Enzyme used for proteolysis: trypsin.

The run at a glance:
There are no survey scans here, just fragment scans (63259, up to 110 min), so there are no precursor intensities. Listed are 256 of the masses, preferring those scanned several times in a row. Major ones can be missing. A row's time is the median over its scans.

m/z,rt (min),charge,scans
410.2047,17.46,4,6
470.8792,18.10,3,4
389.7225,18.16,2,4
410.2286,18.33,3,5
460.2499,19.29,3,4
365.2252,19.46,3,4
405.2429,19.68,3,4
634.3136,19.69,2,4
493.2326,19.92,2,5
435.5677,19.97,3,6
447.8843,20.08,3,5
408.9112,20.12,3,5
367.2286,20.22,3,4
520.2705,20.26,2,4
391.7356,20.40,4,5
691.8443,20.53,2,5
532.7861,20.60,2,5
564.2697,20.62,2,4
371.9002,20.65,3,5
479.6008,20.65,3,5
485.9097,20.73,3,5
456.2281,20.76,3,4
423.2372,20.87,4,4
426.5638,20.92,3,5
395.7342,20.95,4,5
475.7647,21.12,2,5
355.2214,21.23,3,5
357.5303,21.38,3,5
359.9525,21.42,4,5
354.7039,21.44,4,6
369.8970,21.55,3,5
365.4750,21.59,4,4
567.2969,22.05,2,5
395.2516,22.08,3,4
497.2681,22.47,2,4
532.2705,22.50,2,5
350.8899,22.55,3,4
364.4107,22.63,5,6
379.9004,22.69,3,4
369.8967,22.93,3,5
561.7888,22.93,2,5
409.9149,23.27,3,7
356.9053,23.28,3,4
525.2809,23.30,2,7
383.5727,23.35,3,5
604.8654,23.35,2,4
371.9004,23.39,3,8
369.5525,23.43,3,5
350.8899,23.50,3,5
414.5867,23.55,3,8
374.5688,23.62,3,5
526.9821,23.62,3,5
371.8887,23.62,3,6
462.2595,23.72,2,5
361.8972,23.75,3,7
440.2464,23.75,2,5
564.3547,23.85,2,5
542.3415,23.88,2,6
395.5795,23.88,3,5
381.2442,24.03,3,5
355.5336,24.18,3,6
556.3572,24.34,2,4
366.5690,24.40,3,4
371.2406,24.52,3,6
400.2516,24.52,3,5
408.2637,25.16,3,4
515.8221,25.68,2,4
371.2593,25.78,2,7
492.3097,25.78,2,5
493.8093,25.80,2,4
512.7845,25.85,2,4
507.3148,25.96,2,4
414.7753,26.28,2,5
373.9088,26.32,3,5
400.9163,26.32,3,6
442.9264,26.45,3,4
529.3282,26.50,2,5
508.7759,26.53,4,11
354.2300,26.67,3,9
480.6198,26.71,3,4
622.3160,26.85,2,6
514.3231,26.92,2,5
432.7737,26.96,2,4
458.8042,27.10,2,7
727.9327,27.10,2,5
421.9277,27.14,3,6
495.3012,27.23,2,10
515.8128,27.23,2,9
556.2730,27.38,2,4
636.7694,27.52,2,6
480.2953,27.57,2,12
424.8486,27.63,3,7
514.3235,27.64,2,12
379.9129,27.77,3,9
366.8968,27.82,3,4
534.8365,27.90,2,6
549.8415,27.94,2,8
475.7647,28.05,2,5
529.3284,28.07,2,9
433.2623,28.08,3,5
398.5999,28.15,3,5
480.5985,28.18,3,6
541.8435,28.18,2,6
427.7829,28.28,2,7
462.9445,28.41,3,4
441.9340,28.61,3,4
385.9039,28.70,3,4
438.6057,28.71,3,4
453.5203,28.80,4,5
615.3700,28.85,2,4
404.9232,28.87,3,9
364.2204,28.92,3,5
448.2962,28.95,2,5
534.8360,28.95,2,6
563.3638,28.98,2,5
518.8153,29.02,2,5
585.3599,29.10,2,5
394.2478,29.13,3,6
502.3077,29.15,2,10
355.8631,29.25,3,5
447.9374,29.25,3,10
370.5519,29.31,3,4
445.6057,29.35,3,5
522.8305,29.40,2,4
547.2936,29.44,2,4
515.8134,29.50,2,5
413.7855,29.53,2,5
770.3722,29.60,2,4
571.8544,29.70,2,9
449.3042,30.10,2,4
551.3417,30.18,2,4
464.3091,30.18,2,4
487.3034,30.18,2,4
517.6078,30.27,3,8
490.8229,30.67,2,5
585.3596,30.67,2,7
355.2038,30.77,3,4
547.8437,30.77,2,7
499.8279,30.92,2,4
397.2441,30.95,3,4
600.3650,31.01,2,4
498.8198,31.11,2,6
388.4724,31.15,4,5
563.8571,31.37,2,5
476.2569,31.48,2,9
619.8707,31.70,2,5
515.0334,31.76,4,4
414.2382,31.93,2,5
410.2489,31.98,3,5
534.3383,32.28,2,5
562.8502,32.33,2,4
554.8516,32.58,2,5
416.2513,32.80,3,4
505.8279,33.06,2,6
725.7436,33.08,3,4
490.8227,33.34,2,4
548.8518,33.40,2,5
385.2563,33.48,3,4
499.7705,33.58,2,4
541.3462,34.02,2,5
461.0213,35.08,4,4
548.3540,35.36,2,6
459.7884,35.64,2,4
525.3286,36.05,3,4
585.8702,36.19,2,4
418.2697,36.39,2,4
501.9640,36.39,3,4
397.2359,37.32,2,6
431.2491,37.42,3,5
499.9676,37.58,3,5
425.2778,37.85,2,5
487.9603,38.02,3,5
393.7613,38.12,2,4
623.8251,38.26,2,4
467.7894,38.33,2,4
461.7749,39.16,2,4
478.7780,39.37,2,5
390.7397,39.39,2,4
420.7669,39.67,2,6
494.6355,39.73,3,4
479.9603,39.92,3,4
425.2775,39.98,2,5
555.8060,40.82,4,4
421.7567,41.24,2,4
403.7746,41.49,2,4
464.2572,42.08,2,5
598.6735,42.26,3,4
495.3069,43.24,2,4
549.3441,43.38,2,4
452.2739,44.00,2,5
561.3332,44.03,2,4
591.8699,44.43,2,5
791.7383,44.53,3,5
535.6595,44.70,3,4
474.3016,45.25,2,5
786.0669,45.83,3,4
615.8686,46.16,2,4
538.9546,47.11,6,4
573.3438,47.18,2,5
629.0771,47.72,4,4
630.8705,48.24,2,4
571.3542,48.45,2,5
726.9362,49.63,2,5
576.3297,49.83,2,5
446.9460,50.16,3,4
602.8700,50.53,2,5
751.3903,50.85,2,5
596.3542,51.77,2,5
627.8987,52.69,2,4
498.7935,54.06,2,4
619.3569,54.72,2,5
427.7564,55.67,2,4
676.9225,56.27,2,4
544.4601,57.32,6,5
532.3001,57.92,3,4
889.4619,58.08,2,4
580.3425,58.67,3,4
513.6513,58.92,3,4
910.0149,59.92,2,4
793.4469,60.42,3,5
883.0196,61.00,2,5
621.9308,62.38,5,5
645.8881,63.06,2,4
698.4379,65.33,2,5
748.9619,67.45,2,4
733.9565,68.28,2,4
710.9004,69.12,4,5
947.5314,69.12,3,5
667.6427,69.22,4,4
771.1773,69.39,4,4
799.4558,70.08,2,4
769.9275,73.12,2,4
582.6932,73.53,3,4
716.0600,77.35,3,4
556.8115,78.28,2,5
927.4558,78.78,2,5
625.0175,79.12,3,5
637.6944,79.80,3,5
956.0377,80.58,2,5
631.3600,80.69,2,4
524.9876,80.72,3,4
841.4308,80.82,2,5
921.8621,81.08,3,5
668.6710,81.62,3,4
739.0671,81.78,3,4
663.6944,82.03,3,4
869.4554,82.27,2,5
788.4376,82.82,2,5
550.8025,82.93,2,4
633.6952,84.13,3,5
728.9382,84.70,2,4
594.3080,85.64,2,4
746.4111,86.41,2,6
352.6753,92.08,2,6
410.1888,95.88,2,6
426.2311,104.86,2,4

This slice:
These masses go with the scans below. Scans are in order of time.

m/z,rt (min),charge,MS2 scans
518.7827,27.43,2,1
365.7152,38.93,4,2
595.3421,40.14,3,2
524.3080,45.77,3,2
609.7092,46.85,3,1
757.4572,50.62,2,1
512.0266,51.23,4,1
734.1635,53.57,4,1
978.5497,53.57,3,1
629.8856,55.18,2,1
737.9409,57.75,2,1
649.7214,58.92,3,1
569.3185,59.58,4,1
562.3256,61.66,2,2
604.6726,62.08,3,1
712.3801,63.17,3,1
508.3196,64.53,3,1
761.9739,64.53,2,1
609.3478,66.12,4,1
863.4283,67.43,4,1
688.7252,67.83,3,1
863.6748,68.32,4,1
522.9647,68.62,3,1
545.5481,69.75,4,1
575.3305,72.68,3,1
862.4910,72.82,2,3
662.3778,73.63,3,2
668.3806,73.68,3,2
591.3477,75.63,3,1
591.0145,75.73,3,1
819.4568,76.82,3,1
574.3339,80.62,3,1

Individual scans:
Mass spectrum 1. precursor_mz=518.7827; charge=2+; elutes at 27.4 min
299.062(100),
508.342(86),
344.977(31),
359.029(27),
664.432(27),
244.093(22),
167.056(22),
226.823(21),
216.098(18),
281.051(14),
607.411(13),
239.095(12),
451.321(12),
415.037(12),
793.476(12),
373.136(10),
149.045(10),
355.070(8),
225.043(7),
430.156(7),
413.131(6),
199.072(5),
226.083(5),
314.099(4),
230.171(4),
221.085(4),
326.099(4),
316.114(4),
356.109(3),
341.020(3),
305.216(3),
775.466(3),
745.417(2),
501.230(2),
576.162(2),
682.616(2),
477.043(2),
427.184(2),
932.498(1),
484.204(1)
ID: NEEGVGK[TMTpro] - secure, 99%
Fragment matches: [(508.342, "y_2"), (664.432, "y_4"), (244.093, "b_2"), (216.098, "a_2"), (607.411, "y_3"), (451.321, "y_1"), (793.476, "y_5"), (373.136, "b_3"), (430.156, "b_4"), (413.131, "b_4-NH3"), (226.083, "b_2-H2O"), (316.114, "int. EEG"), (356.109, "b_3-NH3"), (305.216, "intact tag"), (775.466, "y_5-H2O")]

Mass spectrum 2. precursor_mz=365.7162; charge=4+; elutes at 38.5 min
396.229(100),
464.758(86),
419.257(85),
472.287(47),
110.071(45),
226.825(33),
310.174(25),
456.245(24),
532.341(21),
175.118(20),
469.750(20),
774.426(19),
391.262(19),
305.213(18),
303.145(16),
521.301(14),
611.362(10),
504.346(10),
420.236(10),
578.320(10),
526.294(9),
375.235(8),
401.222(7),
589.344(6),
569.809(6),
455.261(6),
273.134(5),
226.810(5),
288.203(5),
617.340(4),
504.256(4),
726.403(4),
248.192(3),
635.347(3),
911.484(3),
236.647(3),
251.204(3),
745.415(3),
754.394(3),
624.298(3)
ID: [TMTpro]-NIHYRPSIR - secure, 99%
Fragment matches: [(396.229, "y_6++"), (464.758, "y_7++"), (419.257, "b_1"), (472.287, "y_4"), (110.071, "immonium H"), (310.174, "y_7+++"), (456.245, "y_7-NH3++"), (532.341, "b_2"), (175.118, "y_1"), (774.426, "y_6-NH3"), (391.262, "a_1"), (305.213, "intact tag"), (521.301, "y_8++"), (611.362, "y_5-NH3"), (504.346, "a_2"), (578.320, "b_7-NH3++"), (375.235, "y_3"), (455.261, "y_4-NH3"), (288.203, "y_2"), (504.256, "int. YRPS"), (911.484, "y_7-NH3"), (236.647, "y_4++")]

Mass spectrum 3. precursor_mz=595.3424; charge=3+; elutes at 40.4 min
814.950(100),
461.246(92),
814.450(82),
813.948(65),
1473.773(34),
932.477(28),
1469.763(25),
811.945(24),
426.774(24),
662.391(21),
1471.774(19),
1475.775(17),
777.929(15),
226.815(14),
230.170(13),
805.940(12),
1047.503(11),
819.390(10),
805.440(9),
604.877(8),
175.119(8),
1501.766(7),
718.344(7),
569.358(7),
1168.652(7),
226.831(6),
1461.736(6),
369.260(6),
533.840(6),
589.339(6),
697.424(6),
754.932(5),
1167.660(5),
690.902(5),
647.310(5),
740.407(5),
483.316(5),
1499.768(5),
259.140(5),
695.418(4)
ID: [TMTpro]-K[TMTpro]DLTAADGQTR - secure, 99%
Fragment matches: [(461.246, "y_4"), (932.477, "y_9"), (426.774, "b_2++"), (662.391, "b_7++"), (1047.503, "y_10"), (819.390, "y_8"), (604.877, "b_6++"), (175.119, "y_1"), (718.344, "y_7"), (569.358, "b_5++"), (369.260, "b_1++"), (533.840, "b_4++"), (589.339, "parent-H2O+++"), (754.932, "b_9++"), (690.902, "b_8++"), (647.310, "y_6"), (483.316, "b_3++"), (259.140, "y_2-NH3")]

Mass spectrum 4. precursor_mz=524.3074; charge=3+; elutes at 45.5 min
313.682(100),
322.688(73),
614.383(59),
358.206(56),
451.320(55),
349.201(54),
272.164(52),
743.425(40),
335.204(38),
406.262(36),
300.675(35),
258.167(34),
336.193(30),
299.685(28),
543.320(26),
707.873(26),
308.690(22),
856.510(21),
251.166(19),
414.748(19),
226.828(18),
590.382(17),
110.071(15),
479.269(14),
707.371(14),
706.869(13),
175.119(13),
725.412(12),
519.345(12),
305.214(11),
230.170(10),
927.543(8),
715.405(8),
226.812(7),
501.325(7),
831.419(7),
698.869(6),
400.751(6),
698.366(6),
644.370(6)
ID: [TMTpro]-THTALEYK[TMTpro] - secure, 99%
Fragment matches: [(313.682, "b_3-H2O++"), (322.688, "b_3++"), (614.383, "y_2"), (358.206, "b_4++"), (451.320, "y_1"), (349.201, "b_4-H2O++"), (272.164, "b_2++"), (743.425, "y_3"), (406.262, "b_1"), (543.320, "b_2"), (856.510, "y_4"), (414.748, "b_5++"), (110.071, "immonium H"), (479.269, "b_6++"), (725.412, "y_3-H2O"), (305.214, "intact tag"), (927.543, "y_5"), (715.405, "b_4"), (644.370, "b_3")]

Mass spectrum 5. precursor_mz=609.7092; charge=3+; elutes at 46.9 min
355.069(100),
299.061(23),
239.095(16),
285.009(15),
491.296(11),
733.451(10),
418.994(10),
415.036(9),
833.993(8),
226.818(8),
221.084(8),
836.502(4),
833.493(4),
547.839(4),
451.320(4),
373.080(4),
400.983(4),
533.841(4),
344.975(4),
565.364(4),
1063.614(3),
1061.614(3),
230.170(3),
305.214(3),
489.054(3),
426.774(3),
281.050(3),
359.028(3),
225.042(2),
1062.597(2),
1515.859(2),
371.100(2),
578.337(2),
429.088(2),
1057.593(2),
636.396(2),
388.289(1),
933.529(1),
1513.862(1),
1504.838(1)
ID: [TMTpro]-K[TMTpro]DEIPANK[TMTpro] - probable, 90%
Fragment matches: [(491.296, "b_3++"), (733.451, "y_4"), (547.839, "b_4++"), (451.320, "y_1"), (565.364, "y_2"), (305.214, "intact tag"), (426.774, "b_2++"), (636.396, "y_3")]

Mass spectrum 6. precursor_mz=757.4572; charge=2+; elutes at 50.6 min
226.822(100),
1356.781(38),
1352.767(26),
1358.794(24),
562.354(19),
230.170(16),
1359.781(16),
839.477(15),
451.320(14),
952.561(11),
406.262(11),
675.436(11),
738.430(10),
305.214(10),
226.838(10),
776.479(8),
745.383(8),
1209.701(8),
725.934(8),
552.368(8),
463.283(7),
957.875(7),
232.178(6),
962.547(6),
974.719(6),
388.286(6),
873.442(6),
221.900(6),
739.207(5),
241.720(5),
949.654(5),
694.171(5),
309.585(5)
ID: [TMTpro]-TGVITGETK[TMTpro] - secure, 99%
Fragment matches: [(562.354, "b_3"), (839.477, "y_5"), (451.320, "y_1"), (952.561, "y_6"), (406.262, "b_1"), (675.436, "b_4"), (738.430, "y_4"), (305.214, "intact tag"), (776.479, "b_5"), (552.368, "y_2"), (463.283, "b_2"), (962.547, "b_7")]

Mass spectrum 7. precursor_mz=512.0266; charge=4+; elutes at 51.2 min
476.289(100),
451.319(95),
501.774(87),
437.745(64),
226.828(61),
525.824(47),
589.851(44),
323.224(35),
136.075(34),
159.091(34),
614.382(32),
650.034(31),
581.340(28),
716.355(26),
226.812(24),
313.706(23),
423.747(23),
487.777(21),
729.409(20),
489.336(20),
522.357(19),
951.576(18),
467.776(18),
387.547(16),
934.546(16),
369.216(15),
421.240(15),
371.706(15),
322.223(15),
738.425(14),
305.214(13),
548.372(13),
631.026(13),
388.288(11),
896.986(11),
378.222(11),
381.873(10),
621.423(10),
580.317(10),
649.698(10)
ID: [TMTpro]-RFEHQWQDYK[TMTpro] - secure, 99%
Fragment matches: [(451.319, "y_1"), (501.774, "b_5++"), (437.745, "b_4++"), (136.075, "immonium Y"), (159.091, "immonium W"), (614.382, "y_2"), (716.355, "b_8++"), (729.409, "y_3"), (369.216, "b_3++"), (305.214, "intact tag")]

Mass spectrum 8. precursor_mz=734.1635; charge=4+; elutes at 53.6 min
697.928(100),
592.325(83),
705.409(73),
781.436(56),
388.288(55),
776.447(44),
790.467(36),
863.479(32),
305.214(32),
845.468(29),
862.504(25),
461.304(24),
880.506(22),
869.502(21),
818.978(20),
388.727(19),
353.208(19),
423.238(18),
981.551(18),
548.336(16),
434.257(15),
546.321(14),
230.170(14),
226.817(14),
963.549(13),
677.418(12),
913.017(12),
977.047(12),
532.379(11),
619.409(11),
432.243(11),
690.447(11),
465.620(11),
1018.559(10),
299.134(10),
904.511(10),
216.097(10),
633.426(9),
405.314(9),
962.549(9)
ID: [TMTpro]-ETGIASVK[TMTpro]ANGTSQTVK[TMTpro]DNT - secure, 99%
Fragment matches: [(697.928, "b_8++"), (592.325, "b_3"), (705.409, "b_4"), (781.436, "y_4"), (776.447, "b_5"), (790.467, "b_10++"), (863.479, "b_6"), (305.214, "intact tag"), (845.468, "b_6-H2O"), (862.504, "b_17+++"), (880.506, "y_5"), (869.502, "b_12++"), (818.978, "b_11++"), (981.551, "y_6"), (548.336, "int. K[TMTpro]D"), (434.257, "b_1"), (963.549, "y_6-H2O"), (677.418, "a_4"), (913.017, "b_13++"), (977.047, "b_14++"), (532.379, "int. VK[TMTpro]"), (619.409, "int. SVK[TMTpro]"), (432.243, "y_5-NH3++"), (690.447, "int. ASVK[TMTpro]"), (1018.559, "b_15-H2O++"), (904.511, "b_13-NH3++"), (216.097, "y_2-H2O"), (633.426, "int. TVK[TMTpro]"), (962.549, "b_7")]

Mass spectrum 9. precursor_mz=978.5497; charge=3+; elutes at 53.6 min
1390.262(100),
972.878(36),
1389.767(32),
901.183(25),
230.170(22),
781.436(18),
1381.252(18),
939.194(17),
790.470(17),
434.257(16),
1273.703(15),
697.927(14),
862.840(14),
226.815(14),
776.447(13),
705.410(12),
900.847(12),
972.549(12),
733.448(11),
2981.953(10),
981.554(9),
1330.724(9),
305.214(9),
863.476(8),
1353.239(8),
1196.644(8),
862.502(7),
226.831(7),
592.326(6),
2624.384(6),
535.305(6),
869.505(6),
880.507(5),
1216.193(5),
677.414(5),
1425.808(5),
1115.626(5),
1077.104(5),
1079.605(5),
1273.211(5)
The same neutral mass as scan 8, at another charge and at about the same time. Recurring here: scan 8's b_5, b_6, b_8++, b_10++, b_12++, y_4, y_5 and y_6.
ID: [TMTpro]-ETGIASVK[TMTpro]ANGTSQTVK[TMTpro]DNT - secure, 99%
Fragment matches: [(972.878, "parent-NH3+++"), (781.436, "y_4"), (790.470, "b_10++"), (434.257, "b_1"), (697.927, "b_8++"), (776.447, "b_5"), (705.410, "b_4"), (972.549, "parent-H2O+++"), (733.448, "b_9++"), (981.554, "y_6"), (305.214, "intact tag"), (863.476, "b_6"), (1196.644, "y_8"), (862.502, "y_5-H2O"), (592.326, "b_3"), (535.305, "b_2"), (869.505, "b_12++"), (880.507, "y_5"), (677.414, "a_4"), (1077.104, "b_16++"), (1079.605, "y_15++")]

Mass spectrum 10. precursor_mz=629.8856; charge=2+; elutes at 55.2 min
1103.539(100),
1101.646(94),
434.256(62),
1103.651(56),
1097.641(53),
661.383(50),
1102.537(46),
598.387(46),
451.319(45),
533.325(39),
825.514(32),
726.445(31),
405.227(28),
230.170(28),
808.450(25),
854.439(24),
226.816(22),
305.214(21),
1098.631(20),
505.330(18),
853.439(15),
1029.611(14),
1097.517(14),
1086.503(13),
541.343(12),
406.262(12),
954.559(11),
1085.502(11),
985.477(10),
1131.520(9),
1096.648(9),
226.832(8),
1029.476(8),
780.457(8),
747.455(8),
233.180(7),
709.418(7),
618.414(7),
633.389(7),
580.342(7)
ID: unidentified

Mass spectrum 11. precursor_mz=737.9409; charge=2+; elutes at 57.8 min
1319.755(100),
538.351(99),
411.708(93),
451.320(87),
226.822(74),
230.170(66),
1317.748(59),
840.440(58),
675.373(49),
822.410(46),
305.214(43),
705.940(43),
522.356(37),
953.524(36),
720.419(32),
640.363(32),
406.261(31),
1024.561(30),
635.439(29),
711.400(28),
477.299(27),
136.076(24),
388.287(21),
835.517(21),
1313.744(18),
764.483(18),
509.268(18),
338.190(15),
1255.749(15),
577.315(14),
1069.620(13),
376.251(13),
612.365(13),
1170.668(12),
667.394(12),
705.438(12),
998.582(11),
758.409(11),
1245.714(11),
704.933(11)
ID: [TMTpro]-TAYAELAK[TMTpro] - secure, 99%
Fragment matches: [(451.320, "y_1"), (840.440, "b_5"), (305.214, "intact tag"), (522.356, "y_2"), (953.524, "b_6"), (640.363, "b_3"), (406.261, "b_1"), (1024.561, "b_7"), (635.439, "y_3"), (711.400, "b_4"), (477.299, "b_2"), (136.076, "immonium Y"), (835.517, "y_5"), (764.483, "y_4"), (1069.620, "y_7"), (612.365, "a_3"), (998.582, "y_6")]

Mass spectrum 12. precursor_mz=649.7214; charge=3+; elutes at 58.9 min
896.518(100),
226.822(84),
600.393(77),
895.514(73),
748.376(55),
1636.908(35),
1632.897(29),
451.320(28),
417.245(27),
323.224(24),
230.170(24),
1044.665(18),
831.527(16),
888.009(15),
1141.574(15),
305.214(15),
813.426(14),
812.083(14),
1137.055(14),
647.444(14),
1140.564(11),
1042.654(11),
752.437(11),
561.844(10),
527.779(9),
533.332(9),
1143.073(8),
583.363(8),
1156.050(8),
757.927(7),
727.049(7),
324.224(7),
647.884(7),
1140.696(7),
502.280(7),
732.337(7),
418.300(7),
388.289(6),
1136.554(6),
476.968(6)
ID: [TMTpro]-AQEDVRLPSPVK[TMTpro] - favoured, 70%
Fragment matches: [(600.393, "y_8++"), (748.376, "b_4"), (451.320, "y_1"), (831.527, "y_5"), (305.214, "intact tag"), (647.444, "y_3"), (324.224, "y_3++"), (502.280, "b_6++")]

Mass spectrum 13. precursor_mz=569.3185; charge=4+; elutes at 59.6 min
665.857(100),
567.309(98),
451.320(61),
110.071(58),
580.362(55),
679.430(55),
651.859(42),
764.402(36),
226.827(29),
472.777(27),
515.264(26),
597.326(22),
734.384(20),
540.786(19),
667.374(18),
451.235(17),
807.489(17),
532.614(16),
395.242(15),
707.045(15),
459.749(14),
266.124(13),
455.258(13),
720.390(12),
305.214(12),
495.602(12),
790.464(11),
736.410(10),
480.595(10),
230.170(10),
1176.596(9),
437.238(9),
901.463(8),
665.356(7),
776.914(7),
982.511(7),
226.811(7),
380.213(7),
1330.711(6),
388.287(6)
ID: [TMTpro]-FDLRDELHHQVEK[TMTpro] - secure, 99%
Fragment matches: [(665.857, "b_8++"), (567.309, "b_2"), (451.320, "y_1"), (110.071, "immonium H"), (580.362, "y_2"), (679.430, "y_3"), (472.777, "y_5++"), (597.326, "b_7++"), (734.384, "b_9++"), (540.786, "b_6++"), (807.489, "y_4"), (532.614, "b_10+++"), (395.242, "y_4-H2O++"), (266.124, "int. HQ"), (305.214, "intact tag"), (790.464, "y_4-NH3"), (1330.711, "b_8")]

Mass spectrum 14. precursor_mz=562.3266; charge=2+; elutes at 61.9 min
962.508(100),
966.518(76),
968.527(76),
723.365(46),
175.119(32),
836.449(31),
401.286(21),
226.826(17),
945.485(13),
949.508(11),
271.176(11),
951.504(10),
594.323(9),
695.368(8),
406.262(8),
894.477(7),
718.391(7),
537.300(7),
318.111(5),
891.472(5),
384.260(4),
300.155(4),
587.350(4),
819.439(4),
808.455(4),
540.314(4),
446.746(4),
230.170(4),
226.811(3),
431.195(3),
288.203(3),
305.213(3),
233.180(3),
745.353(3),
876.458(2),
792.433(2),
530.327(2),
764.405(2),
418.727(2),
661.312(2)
ID: [TMTpro]-TMGELLR - secure, 99%
Fragment matches: [(723.365, "b_4"), (175.119, "y_1"), (836.449, "b_5"), (401.286, "y_3"), (271.176, "y_2-NH3"), (594.323, "b_3"), (695.368, "a_4"), (406.262, "b_1"), (718.391, "y_6"), (537.300, "b_2"), (318.111, "int. MGE"), (384.260, "y_3-NH3"), (300.155, "int. GEL"), (587.350, "y_5"), (808.455, "a_5"), (431.195, "int. MGEL"), (288.203, "y_2"), (305.213, "intact tag"), (530.327, "y_4")]

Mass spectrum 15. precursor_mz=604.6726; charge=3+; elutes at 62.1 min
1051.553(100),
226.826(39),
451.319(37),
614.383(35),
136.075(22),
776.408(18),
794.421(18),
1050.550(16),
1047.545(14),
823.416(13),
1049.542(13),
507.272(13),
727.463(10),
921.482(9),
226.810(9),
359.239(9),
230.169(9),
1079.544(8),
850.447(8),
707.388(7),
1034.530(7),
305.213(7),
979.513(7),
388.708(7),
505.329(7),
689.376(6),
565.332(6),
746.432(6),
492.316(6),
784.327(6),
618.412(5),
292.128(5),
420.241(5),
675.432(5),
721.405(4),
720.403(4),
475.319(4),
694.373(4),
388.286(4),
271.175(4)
ID: [TMTpro]-DSVTSYQIYK[TMTpro] - secure, 99%
Fragment matches: [(451.319, "y_1"), (614.383, "y_2"), (136.075, "immonium Y"), (776.408, "b_5-H2O"), (794.421, "b_5"), (507.272, "b_2"), (727.463, "y_3"), (707.388, "b_4"), (305.213, "intact tag"), (689.376, "b_4-H2O"), (420.241, "b_1")]

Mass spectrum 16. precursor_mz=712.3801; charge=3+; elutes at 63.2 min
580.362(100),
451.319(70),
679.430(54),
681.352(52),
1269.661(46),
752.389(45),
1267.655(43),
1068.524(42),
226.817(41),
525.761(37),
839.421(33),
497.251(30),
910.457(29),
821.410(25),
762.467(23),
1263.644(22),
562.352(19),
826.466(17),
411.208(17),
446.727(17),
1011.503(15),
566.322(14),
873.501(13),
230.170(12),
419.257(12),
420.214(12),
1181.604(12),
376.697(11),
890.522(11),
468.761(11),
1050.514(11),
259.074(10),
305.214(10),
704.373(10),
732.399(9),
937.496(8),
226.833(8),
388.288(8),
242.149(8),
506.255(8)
ID: [TMTpro]-NFDASATGLQM[Oxidation]VEK[TMTpro] - secure, 99%
Fragment matches: [(580.362, "y_2"), (451.319, "y_1"), (679.430, "y_3"), (681.352, "b_3"), (752.389, "b_4"), (1068.524, "b_8"), (839.421, "b_5"), (910.457, "b_6"), (821.410, "b_5-H2O"), (762.467, "y_4-CH4SO"), (562.352, "y_2-H2O"), (826.466, "y_4"), (1011.503, "b_7"), (566.322, "b_2"), (419.257, "b_1"), (1181.604, "b_9"), (890.522, "y_5-CH4SO"), (468.761, "y_5-H2O++"), (1050.514, "b_8-H2O"), (305.214, "intact tag"), (937.496, "y_5-NH3"), (242.149, "int. LQ")]

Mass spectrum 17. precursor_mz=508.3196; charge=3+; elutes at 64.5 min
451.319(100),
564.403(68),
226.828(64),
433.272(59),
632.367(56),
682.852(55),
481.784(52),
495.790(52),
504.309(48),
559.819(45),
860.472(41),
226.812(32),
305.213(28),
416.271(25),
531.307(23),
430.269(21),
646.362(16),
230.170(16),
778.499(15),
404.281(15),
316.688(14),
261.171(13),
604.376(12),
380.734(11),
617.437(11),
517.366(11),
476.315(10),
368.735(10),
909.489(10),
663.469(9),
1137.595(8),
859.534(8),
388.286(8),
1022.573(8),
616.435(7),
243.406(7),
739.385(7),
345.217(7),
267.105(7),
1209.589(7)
ID: [TMTpro]-QAQLDVLK[TMTpro] - secure, 99%
Fragment matches: [(451.319, "y_1"), (564.403, "y_2"), (433.272, "b_1"), (632.367, "b_3"), (504.309, "b_2"), (860.472, "b_5"), (305.213, "intact tag"), (778.499, "y_4"), (604.376, "a_3"), (476.315, "a_2"), (663.469, "y_3")]

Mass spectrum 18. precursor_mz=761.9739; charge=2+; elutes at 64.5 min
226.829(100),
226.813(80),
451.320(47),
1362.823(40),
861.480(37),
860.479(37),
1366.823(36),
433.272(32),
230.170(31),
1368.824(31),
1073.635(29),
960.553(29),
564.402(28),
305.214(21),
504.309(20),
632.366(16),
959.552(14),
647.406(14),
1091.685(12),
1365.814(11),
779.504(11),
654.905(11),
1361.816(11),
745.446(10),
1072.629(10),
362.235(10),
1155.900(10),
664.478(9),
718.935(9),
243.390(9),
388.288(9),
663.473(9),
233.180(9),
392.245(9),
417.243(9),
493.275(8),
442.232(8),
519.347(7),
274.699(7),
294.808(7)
The same neutral mass as scan 17, at another charge and at about the same time. Shared peaks include that scan's b_1, b_2, b_3, b_5, y_1, y_2 and y_3.
ID: [TMTpro]-QAQLDVLK[TMTpro] - secure, 99%
Fragment matches: [(451.320, "y_1"), (861.480, "b_5 isotope"), (860.479, "b_5"), (433.272, "b_1"), (564.402, "y_2"), (305.214, "intact tag"), (504.309, "b_2"), (632.366, "b_3"), (959.552, "b_6"), (745.446, "b_4"), (1072.629, "b_7"), (663.473, "y_3")]

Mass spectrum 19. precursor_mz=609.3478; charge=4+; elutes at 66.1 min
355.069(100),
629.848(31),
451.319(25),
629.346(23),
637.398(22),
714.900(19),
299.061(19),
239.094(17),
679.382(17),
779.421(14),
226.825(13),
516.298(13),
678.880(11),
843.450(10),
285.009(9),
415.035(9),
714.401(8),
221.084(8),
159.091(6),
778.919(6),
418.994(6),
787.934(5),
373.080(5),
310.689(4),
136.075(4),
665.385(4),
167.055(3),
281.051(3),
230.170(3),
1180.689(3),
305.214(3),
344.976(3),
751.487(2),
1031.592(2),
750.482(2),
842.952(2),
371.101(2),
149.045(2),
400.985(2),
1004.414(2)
ID: [TMTpro]-RLNSQQPEVAEQLWK[TMTpro] - secure, 99%
Fragment matches: [(629.848, "b_8++ isotope"), (451.319, "y_1"), (629.346, "b_8++"), (637.398, "y_2"), (679.382, "b_9++ isotope"), (516.298, "b_6++"), (678.880, "b_9++"), (714.401, "b_10++"), (159.091, "immonium W"), (778.919, "b_11++"), (310.689, "y_2-NH3++"), (305.214, "intact tag"), (1031.592, "b_6"), (750.482, "y_3"), (842.952, "b_12++")]

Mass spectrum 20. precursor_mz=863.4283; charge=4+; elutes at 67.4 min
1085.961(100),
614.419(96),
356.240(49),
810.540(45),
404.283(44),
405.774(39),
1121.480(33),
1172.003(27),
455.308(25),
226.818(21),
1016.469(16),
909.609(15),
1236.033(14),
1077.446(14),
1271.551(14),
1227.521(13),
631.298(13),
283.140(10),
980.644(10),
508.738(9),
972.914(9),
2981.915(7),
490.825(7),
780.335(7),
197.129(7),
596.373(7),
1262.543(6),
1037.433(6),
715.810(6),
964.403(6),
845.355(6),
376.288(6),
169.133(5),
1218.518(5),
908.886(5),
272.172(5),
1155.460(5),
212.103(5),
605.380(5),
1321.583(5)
ID: [TMTpro]-VPLPVVAQTAPEQQEENNADNRDNGGMPR - secure, 99%
Fragment matches: [(1085.961, "y_19++"), (614.419, "b_3"), (810.540, "b_5"), (404.283, "b_1"), (1121.480, "y_20++"), (1172.003, "y_21++"), (1016.469, "y_9"), (909.609, "b_6"), (1236.033, "y_22++"), (1077.446, "y_19-NH3++"), (1271.551, "y_23++"), (1227.521, "y_22-NH3++"), (631.298, "y_6"), (980.644, "b_7"), (508.738, "y_9++"), (972.914, "y_17++"), (780.335, "y_14++"), (197.129, "int. PV"), (1262.543, "y_23-H2O++"), (1037.433, "y_18++"), (715.810, "y_13++"), (964.403, "y_17-NH3++"), (376.288, "a_1"), (169.133, "int. PV-CO"), (908.886, "y_16++"), (272.172, "y_2")]

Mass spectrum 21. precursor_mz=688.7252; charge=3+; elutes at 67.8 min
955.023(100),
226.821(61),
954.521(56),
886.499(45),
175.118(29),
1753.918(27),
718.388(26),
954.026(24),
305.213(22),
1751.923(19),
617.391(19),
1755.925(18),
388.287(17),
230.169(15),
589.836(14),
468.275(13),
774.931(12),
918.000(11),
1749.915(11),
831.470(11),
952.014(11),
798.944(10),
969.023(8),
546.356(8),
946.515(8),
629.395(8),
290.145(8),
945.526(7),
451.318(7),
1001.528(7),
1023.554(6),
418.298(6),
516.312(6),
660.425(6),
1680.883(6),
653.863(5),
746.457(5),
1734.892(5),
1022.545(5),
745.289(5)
ID: [TMTpro]-YYK[TMTpro]DGAEILIDR - secure, 99%
Fragment matches: [(886.499, "y_8"), (175.118, "y_1"), (718.388, "b_7++"), (305.213, "intact tag"), (589.836, "b_4++"), (468.275, "b_1"), (774.931, "b_8++"), (831.470, "b_9++"), (798.944, "y_11++"), (629.395, "y_5"), (290.145, "y_2"), (945.526, "b_11++"), (1001.528, "y_9"), (516.312, "y_4"), (653.863, "b_6++")]

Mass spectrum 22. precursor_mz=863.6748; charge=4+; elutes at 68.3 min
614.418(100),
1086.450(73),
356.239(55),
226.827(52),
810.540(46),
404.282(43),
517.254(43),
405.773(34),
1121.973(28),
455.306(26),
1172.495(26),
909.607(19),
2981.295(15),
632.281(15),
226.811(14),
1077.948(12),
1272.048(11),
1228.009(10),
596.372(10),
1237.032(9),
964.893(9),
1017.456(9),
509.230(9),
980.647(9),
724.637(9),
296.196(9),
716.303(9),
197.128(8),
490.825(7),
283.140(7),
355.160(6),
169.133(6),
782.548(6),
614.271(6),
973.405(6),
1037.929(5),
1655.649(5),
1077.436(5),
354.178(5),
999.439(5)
Compared with scan 20, the neutral mass is about 0.99 Da heavier. Shared peaks include scan 20's b_1, b_3, b_5, b_6 and b_7. Shifted by that mass, divided by the ion's charge: scan 20's y_6 to 632.281, y_9 to 1017.456, y_9++ to 509.230, y_13++ to 716.303, y_17++ to 973.405.
ID: [TMTpro]-VPLPVVAQTAPEQQEENNADNRDN[Deamidated]GGMPR - secure, 98%
Fragment matches: [(614.418, "b_3"), (1086.450, "y_19++"), (810.540, "b_5"), (404.282, "b_1"), (517.254, "y_5"), (1121.973, "y_20++"), (1172.495, "y_21++"), (909.607, "b_6"), (632.281, "y_6"), (1077.948, "y_19-NH3++"), (1272.048, "y_23++"), (1228.009, "y_22-NH3++"), (964.893, "y_17-NH3++"), (1017.456, "y_9"), (509.230, "y_9++"), (980.647, "b_7"), (724.637, "y_19+++"), (296.196, "int. PVV"), (716.303, "y_13++"), (197.128, "int. PV"), (355.160, "int. PEQ"), (169.133, "int. PV-CO"), (782.548, "a_5"), (973.405, "y_17++"), (1037.929, "y_18++"), (999.439, "y_9-H2O")]

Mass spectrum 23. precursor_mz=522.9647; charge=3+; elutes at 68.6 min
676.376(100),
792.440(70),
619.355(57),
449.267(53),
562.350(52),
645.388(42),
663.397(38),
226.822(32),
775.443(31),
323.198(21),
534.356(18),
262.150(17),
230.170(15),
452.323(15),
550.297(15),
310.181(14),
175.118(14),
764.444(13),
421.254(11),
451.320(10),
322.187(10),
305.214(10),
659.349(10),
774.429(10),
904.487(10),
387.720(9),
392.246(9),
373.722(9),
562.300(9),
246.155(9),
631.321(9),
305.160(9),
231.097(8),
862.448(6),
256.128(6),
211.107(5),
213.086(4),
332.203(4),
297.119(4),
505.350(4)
ID: [TMTpro]-SGLTEVGPTVFR - secure, 99%
Fragment matches: [(676.376, "y_6"), (792.440, "b_5"), (619.355, "y_5"), (449.267, "b_2"), (562.350, "b_3"), (645.388, "b_4-H2O"), (663.397, "b_4"), (775.443, "y_7"), (534.356, "a_3"), (310.181, "y_5++"), (175.118, "y_1"), (764.444, "a_5"), (421.254, "y_3"), (322.187, "y_2"), (305.214, "intact tag"), (659.349, "y_6-NH3"), (774.429, "b_5-H2O"), (904.487, "y_8"), (392.246, "b_1"), (305.160, "y_2-NH3"), (231.097, "int. TE"), (256.128, "int. GPT"), (213.086, "int. TE-H2O")]

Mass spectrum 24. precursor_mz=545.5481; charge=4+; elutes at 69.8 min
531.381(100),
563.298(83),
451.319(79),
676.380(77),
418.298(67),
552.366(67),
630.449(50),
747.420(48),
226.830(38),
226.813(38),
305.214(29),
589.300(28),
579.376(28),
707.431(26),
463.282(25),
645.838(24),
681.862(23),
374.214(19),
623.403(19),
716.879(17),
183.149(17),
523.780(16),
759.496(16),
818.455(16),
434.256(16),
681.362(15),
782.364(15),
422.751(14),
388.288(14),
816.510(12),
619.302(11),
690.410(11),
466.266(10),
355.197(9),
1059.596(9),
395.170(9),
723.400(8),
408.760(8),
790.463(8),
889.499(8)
ID: [TMTpro]-EELAAALMDSHQQK[TMTpro] - secure, 99%
Fragment matches: [(563.298, "b_2"), (451.319, "y_1"), (676.380, "b_3"), (747.420, "b_4"), (305.214, "intact tag"), (589.300, "y_7++"), (579.376, "y_2"), (707.431, "y_3"), (645.838, "y_8++"), (681.862, "y_9++ isotope"), (716.879, "y_10++"), (523.780, "y_6++"), (818.455, "b_5"), (434.256, "b_1"), (681.362, "y_9++"), (422.751, "y_4++"), (690.410, "y_3-NH3"), (466.266, "y_5++"), (790.463, "a_5"), (889.499, "b_6")]

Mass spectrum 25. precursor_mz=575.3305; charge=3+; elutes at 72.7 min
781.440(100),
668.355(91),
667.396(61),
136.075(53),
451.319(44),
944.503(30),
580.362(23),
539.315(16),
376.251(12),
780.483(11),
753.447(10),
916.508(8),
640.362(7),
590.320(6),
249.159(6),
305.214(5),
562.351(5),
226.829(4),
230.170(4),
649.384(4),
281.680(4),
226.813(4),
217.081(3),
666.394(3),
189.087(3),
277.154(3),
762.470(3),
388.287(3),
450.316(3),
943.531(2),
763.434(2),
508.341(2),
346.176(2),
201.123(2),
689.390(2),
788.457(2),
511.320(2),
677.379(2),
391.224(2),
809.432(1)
ID: [TMTpro]-AYELYLSEK[TMTpro] - secure, 99%
Fragment matches: [(781.440, "b_4"), (668.355, "b_3"), (667.396, "y_3"), (136.075, "immonium Y"), (451.319, "y_1"), (944.503, "b_5"), (580.362, "y_2"), (539.315, "b_2"), (376.251, "b_1"), (780.483, "y_4"), (753.447, "a_4"), (916.508, "a_5"), (640.362, "a_3"), (249.159, "int. LY-CO"), (305.214, "intact tag"), (562.351, "y_2-H2O"), (649.384, "y_3-H2O"), (281.680, "y_2-H2O++"), (217.081, "int. SE"), (189.087, "int. SE-CO"), (277.154, "int. LY"), (762.470, "y_4-H2O"), (763.434, "b_4-H2O"), (201.123, "int. LS"), (511.320, "a_2")]

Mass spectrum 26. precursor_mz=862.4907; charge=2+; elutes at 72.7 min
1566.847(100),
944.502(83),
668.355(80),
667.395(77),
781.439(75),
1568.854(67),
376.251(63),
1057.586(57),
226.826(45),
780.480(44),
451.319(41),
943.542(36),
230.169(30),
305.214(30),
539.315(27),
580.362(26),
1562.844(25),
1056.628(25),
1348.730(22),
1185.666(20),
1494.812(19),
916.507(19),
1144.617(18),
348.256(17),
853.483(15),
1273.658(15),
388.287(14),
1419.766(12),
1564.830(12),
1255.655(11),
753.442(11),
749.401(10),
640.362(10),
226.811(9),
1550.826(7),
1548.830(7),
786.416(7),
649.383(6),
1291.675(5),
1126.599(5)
Same neutral mass as scan 25, at another charge and at about the same time. The peaks in common include scan 25's b_2, b_3, b_4, b_5, y_1, y_2, y_3 and y_4.
ID: [TMTpro]-AYELYLSEK[TMTpro] - secure, 99%
Fragment matches: [(944.502, "b_5"), (668.355, "b_3"), (667.395, "y_3"), (781.439, "b_4"), (376.251, "b_1"), (1057.586, "b_6"), (780.480, "y_4"), (451.319, "y_1"), (943.542, "y_5"), (305.214, "intact tag"), (539.315, "b_2"), (580.362, "y_2"), (1056.628, "y_6"), (1348.730, "y_8"), (1185.666, "y_7"), (916.507, "a_5"), (1144.617, "b_7"), (348.256, "a_1"), (853.483, "parent-H2O++"), (1273.658, "b_8"), (1255.655, "b_8-H2O"), (753.442, "a_4"), (640.362, "a_3"), (649.383, "y_3-H2O"), (1126.599, "b_7-H2O")]

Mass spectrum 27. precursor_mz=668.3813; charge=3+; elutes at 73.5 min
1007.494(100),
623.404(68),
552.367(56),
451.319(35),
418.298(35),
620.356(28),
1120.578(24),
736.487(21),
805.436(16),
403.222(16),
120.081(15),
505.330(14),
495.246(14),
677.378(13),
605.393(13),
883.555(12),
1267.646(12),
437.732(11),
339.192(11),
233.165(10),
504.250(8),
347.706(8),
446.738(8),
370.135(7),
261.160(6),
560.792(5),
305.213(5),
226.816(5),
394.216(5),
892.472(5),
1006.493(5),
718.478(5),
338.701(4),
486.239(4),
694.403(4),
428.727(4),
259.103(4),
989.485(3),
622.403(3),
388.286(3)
ID: [TMTpro]-ISDGQSDIFIATK[TMTpro] - secure, 99%
Fragment matches: [(1007.494, "b_7"), (623.404, "y_3"), (552.367, "y_2"), (451.319, "y_1"), (418.298, "b_1"), (620.356, "b_3"), (1120.578, "b_8"), (736.487, "y_4"), (805.436, "b_5"), (120.081, "immonium F"), (505.330, "b_2"), (677.378, "b_4"), (605.393, "y_3-H2O"), (883.555, "y_5"), (1267.646, "b_9"), (233.165, "int. IF-CO"), (261.160, "int. IF"), (305.213, "intact tag"), (892.472, "b_6"), (718.478, "y_4-H2O"), (989.485, "b_7-H2O")]

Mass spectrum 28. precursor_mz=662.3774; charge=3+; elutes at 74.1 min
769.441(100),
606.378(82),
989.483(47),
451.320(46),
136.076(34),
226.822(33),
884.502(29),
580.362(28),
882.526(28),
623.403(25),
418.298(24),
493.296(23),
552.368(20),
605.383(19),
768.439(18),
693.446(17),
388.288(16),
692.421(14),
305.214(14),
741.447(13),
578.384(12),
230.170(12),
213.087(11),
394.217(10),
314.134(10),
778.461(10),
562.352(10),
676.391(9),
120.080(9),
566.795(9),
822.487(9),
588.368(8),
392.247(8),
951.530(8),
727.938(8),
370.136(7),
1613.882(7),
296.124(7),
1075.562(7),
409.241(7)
ID: [TMTpro]-ISD[Dehydrated]GQSDIFIATK[TMTpro] - outside chance, 20%; or [TMTpro]-IS[Dehydrated]DGQSDIFIATK[TMTpro] - outside chance, 10%
Fragment matches (top candidate): [(606.378, "y_3-NH3"), (989.483, "b_7"), (451.320, "y_1"), (623.403, "y_3"), (418.298, "b_1"), (552.368, "y_2"), (305.214, "intact tag"), (120.080, "immonium F"), (370.136, "int. SD[Dehydrated]GQ")]

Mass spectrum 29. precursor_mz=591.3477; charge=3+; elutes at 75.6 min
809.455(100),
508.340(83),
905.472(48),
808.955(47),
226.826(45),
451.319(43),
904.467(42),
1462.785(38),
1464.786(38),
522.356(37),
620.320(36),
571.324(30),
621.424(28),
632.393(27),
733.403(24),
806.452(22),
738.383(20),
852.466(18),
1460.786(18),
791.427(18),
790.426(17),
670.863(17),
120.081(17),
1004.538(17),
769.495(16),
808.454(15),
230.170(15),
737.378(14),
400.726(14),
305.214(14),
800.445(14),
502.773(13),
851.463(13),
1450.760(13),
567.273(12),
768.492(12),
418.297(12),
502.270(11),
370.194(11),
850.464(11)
ID: [TMTpro]-EEGLGNVFIGK[TMTpro] selected as M+1 - secure, 99%
Fragment matches: [(508.340, "y_2"), (905.472, "b_6 isotope"), (451.319, "y_1"), (904.467, "b_6"), (620.320, "b_3"), (621.424, "y_3"), (733.403, "b_4"), (791.427, "b_5 isotope"), (790.426, "b_5"), (120.081, "immonium F"), (769.495, "y_4 isotope"), (305.214, "intact tag"), (768.492, "y_4")]

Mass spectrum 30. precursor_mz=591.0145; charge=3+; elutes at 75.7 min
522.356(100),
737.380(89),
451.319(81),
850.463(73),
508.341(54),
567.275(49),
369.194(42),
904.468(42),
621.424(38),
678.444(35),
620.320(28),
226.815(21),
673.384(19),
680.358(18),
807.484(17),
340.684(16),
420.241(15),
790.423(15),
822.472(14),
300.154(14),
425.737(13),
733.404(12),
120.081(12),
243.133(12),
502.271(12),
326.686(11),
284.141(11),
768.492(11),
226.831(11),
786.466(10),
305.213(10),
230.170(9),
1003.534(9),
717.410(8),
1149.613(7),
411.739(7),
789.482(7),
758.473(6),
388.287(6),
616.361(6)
ID: [TMTpro]-EEGLGNVFIGK[TMTpro] - secure, 99%
Fragment matches: [(451.319, "y_1"), (508.341, "y_2"), (904.468, "b_6"), (621.424, "y_3"), (620.320, "b_3"), (790.423, "b_5"), (300.154, "int. EGL"), (733.404, "b_4"), (120.081, "immonium F"), (768.492, "y_4"), (305.213, "intact tag"), (1003.534, "b_7")]
Probable co-eluting peptide: [TMTpro]-DM[Oxidation]IGILEGVAK[TMTpro]/3 at m/z 590.68, with y_2 522.356, b_2 567.275, y_4 678.444, b_3 680.358, b_4 737.380, y_5 807.484, b_5 850.463, b_8 1149.613

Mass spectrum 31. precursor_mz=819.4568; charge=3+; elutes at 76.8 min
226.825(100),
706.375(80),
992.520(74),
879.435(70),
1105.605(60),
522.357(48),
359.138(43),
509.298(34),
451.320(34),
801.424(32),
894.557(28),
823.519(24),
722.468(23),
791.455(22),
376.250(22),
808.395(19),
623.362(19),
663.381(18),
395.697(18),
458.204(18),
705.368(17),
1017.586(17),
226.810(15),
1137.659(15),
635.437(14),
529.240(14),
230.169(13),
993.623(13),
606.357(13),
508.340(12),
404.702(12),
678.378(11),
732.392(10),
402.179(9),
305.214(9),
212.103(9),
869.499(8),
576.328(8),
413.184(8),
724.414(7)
ID: [TMTpro]-GESTEALLPNM[Oxidation]VATSLAK[TMTpro] - secure, 99%
Fragment matches: [(992.520, "b_7"), (879.435, "b_6"), (1105.605, "b_8"), (522.357, "y_2"), (359.138, "int. PNM[Oxidation]"), (451.320, "y_1"), (894.557, "y_6"), (823.519, "y_5"), (722.468, "y_4"), (808.395, "b_5"), (458.204, "int. PNM[Oxidation]V"), (635.437, "y_3"), (529.240, "int. PNM[Oxidation]VA"), (993.623, "y_7"), (305.214, "intact tag"), (212.103, "int. PN"), (724.414, "y_11-NH3++")]

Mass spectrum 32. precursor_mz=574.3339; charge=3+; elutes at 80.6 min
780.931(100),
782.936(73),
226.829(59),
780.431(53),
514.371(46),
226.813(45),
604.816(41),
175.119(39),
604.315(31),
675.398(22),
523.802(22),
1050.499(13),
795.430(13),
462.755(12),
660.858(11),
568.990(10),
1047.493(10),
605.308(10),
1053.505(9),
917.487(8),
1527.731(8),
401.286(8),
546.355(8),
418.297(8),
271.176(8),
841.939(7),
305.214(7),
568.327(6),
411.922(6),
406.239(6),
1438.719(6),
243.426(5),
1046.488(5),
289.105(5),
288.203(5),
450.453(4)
ID: not identified

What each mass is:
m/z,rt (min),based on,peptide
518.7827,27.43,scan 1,NEEGVGK[TMTpro]
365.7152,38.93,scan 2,[TMTpro]-NIHYRPSIR
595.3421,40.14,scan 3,[TMTpro]-K[TMTpro]DLTAADGQTR
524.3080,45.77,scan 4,[TMTpro]-THTALEYK[TMTpro]
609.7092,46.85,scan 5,[TMTpro]-K[TMTpro]DEIPANK[TMTpro]
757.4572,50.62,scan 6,[TMTpro]-TGVITGETK[TMTpro]
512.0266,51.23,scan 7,[TMTpro]-RFEHQWQDYK[TMTpro]
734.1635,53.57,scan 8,[TMTpro]-ETGIASVK[TMTpro]ANGTSQTVK[TMTpro]DNT
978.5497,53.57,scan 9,[TMTpro]-ETGIASVK[TMTpro]ANGTSQTVK[TMTpro]DNT
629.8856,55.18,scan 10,unassigned
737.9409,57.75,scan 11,[TMTpro]-TAYAELAK[TMTpro]
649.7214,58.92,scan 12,[TMTpro]-AQEDVRLPSPVK[TMTpro] (uncertain)
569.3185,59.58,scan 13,[TMTpro]-FDLRDELHHQVEK[TMTpro]
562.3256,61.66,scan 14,[TMTpro]-TMGELLR
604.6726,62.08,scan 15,[TMTpro]-DSVTSYQIYK[TMTpro]
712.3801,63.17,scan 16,[TMTpro]-NFDASATGLQM[Oxidation]VEK[TMTpro]
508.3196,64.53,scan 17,[TMTpro]-QAQLDVLK[TMTpro]
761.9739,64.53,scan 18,[TMTpro]-QAQLDVLK[TMTpro]
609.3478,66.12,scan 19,[TMTpro]-RLNSQQPEVAEQLWK[TMTpro]
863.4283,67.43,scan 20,[TMTpro]-VPLPVVAQTAPEQQEENNADNRDNGGMPR
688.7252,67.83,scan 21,[TMTpro]-YYK[TMTpro]DGAEILIDR
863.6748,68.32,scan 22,[TMTpro]-VPLPVVAQTAPEQQEENNADNRDN[Deamidated]GGMPR
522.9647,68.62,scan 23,[TMTpro]-SGLTEVGPTVFR
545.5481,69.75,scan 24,[TMTpro]-EELAAALMDSHQQK[TMTpro]
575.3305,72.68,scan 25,[TMTpro]-AYELYLSEK[TMTpro]
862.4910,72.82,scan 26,[TMTpro]-AYELYLSEK[TMTpro]
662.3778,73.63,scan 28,[TMTpro]-ISD[Dehydrated]GQSDIFIATK[TMTpro] (only a guess)
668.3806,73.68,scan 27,[TMTpro]-ISDGQSDIFIATK[TMTpro]
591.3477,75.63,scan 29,[TMTpro]-EEGLGNVFIGK[TMTpro] selected as M+1
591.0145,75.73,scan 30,[TMTpro]-EEGLGNVFIGK[TMTpro]
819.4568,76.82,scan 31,[TMTpro]-GESTEALLPNM[Oxidation]VATSLAK[TMTpro]
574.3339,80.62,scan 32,unassigned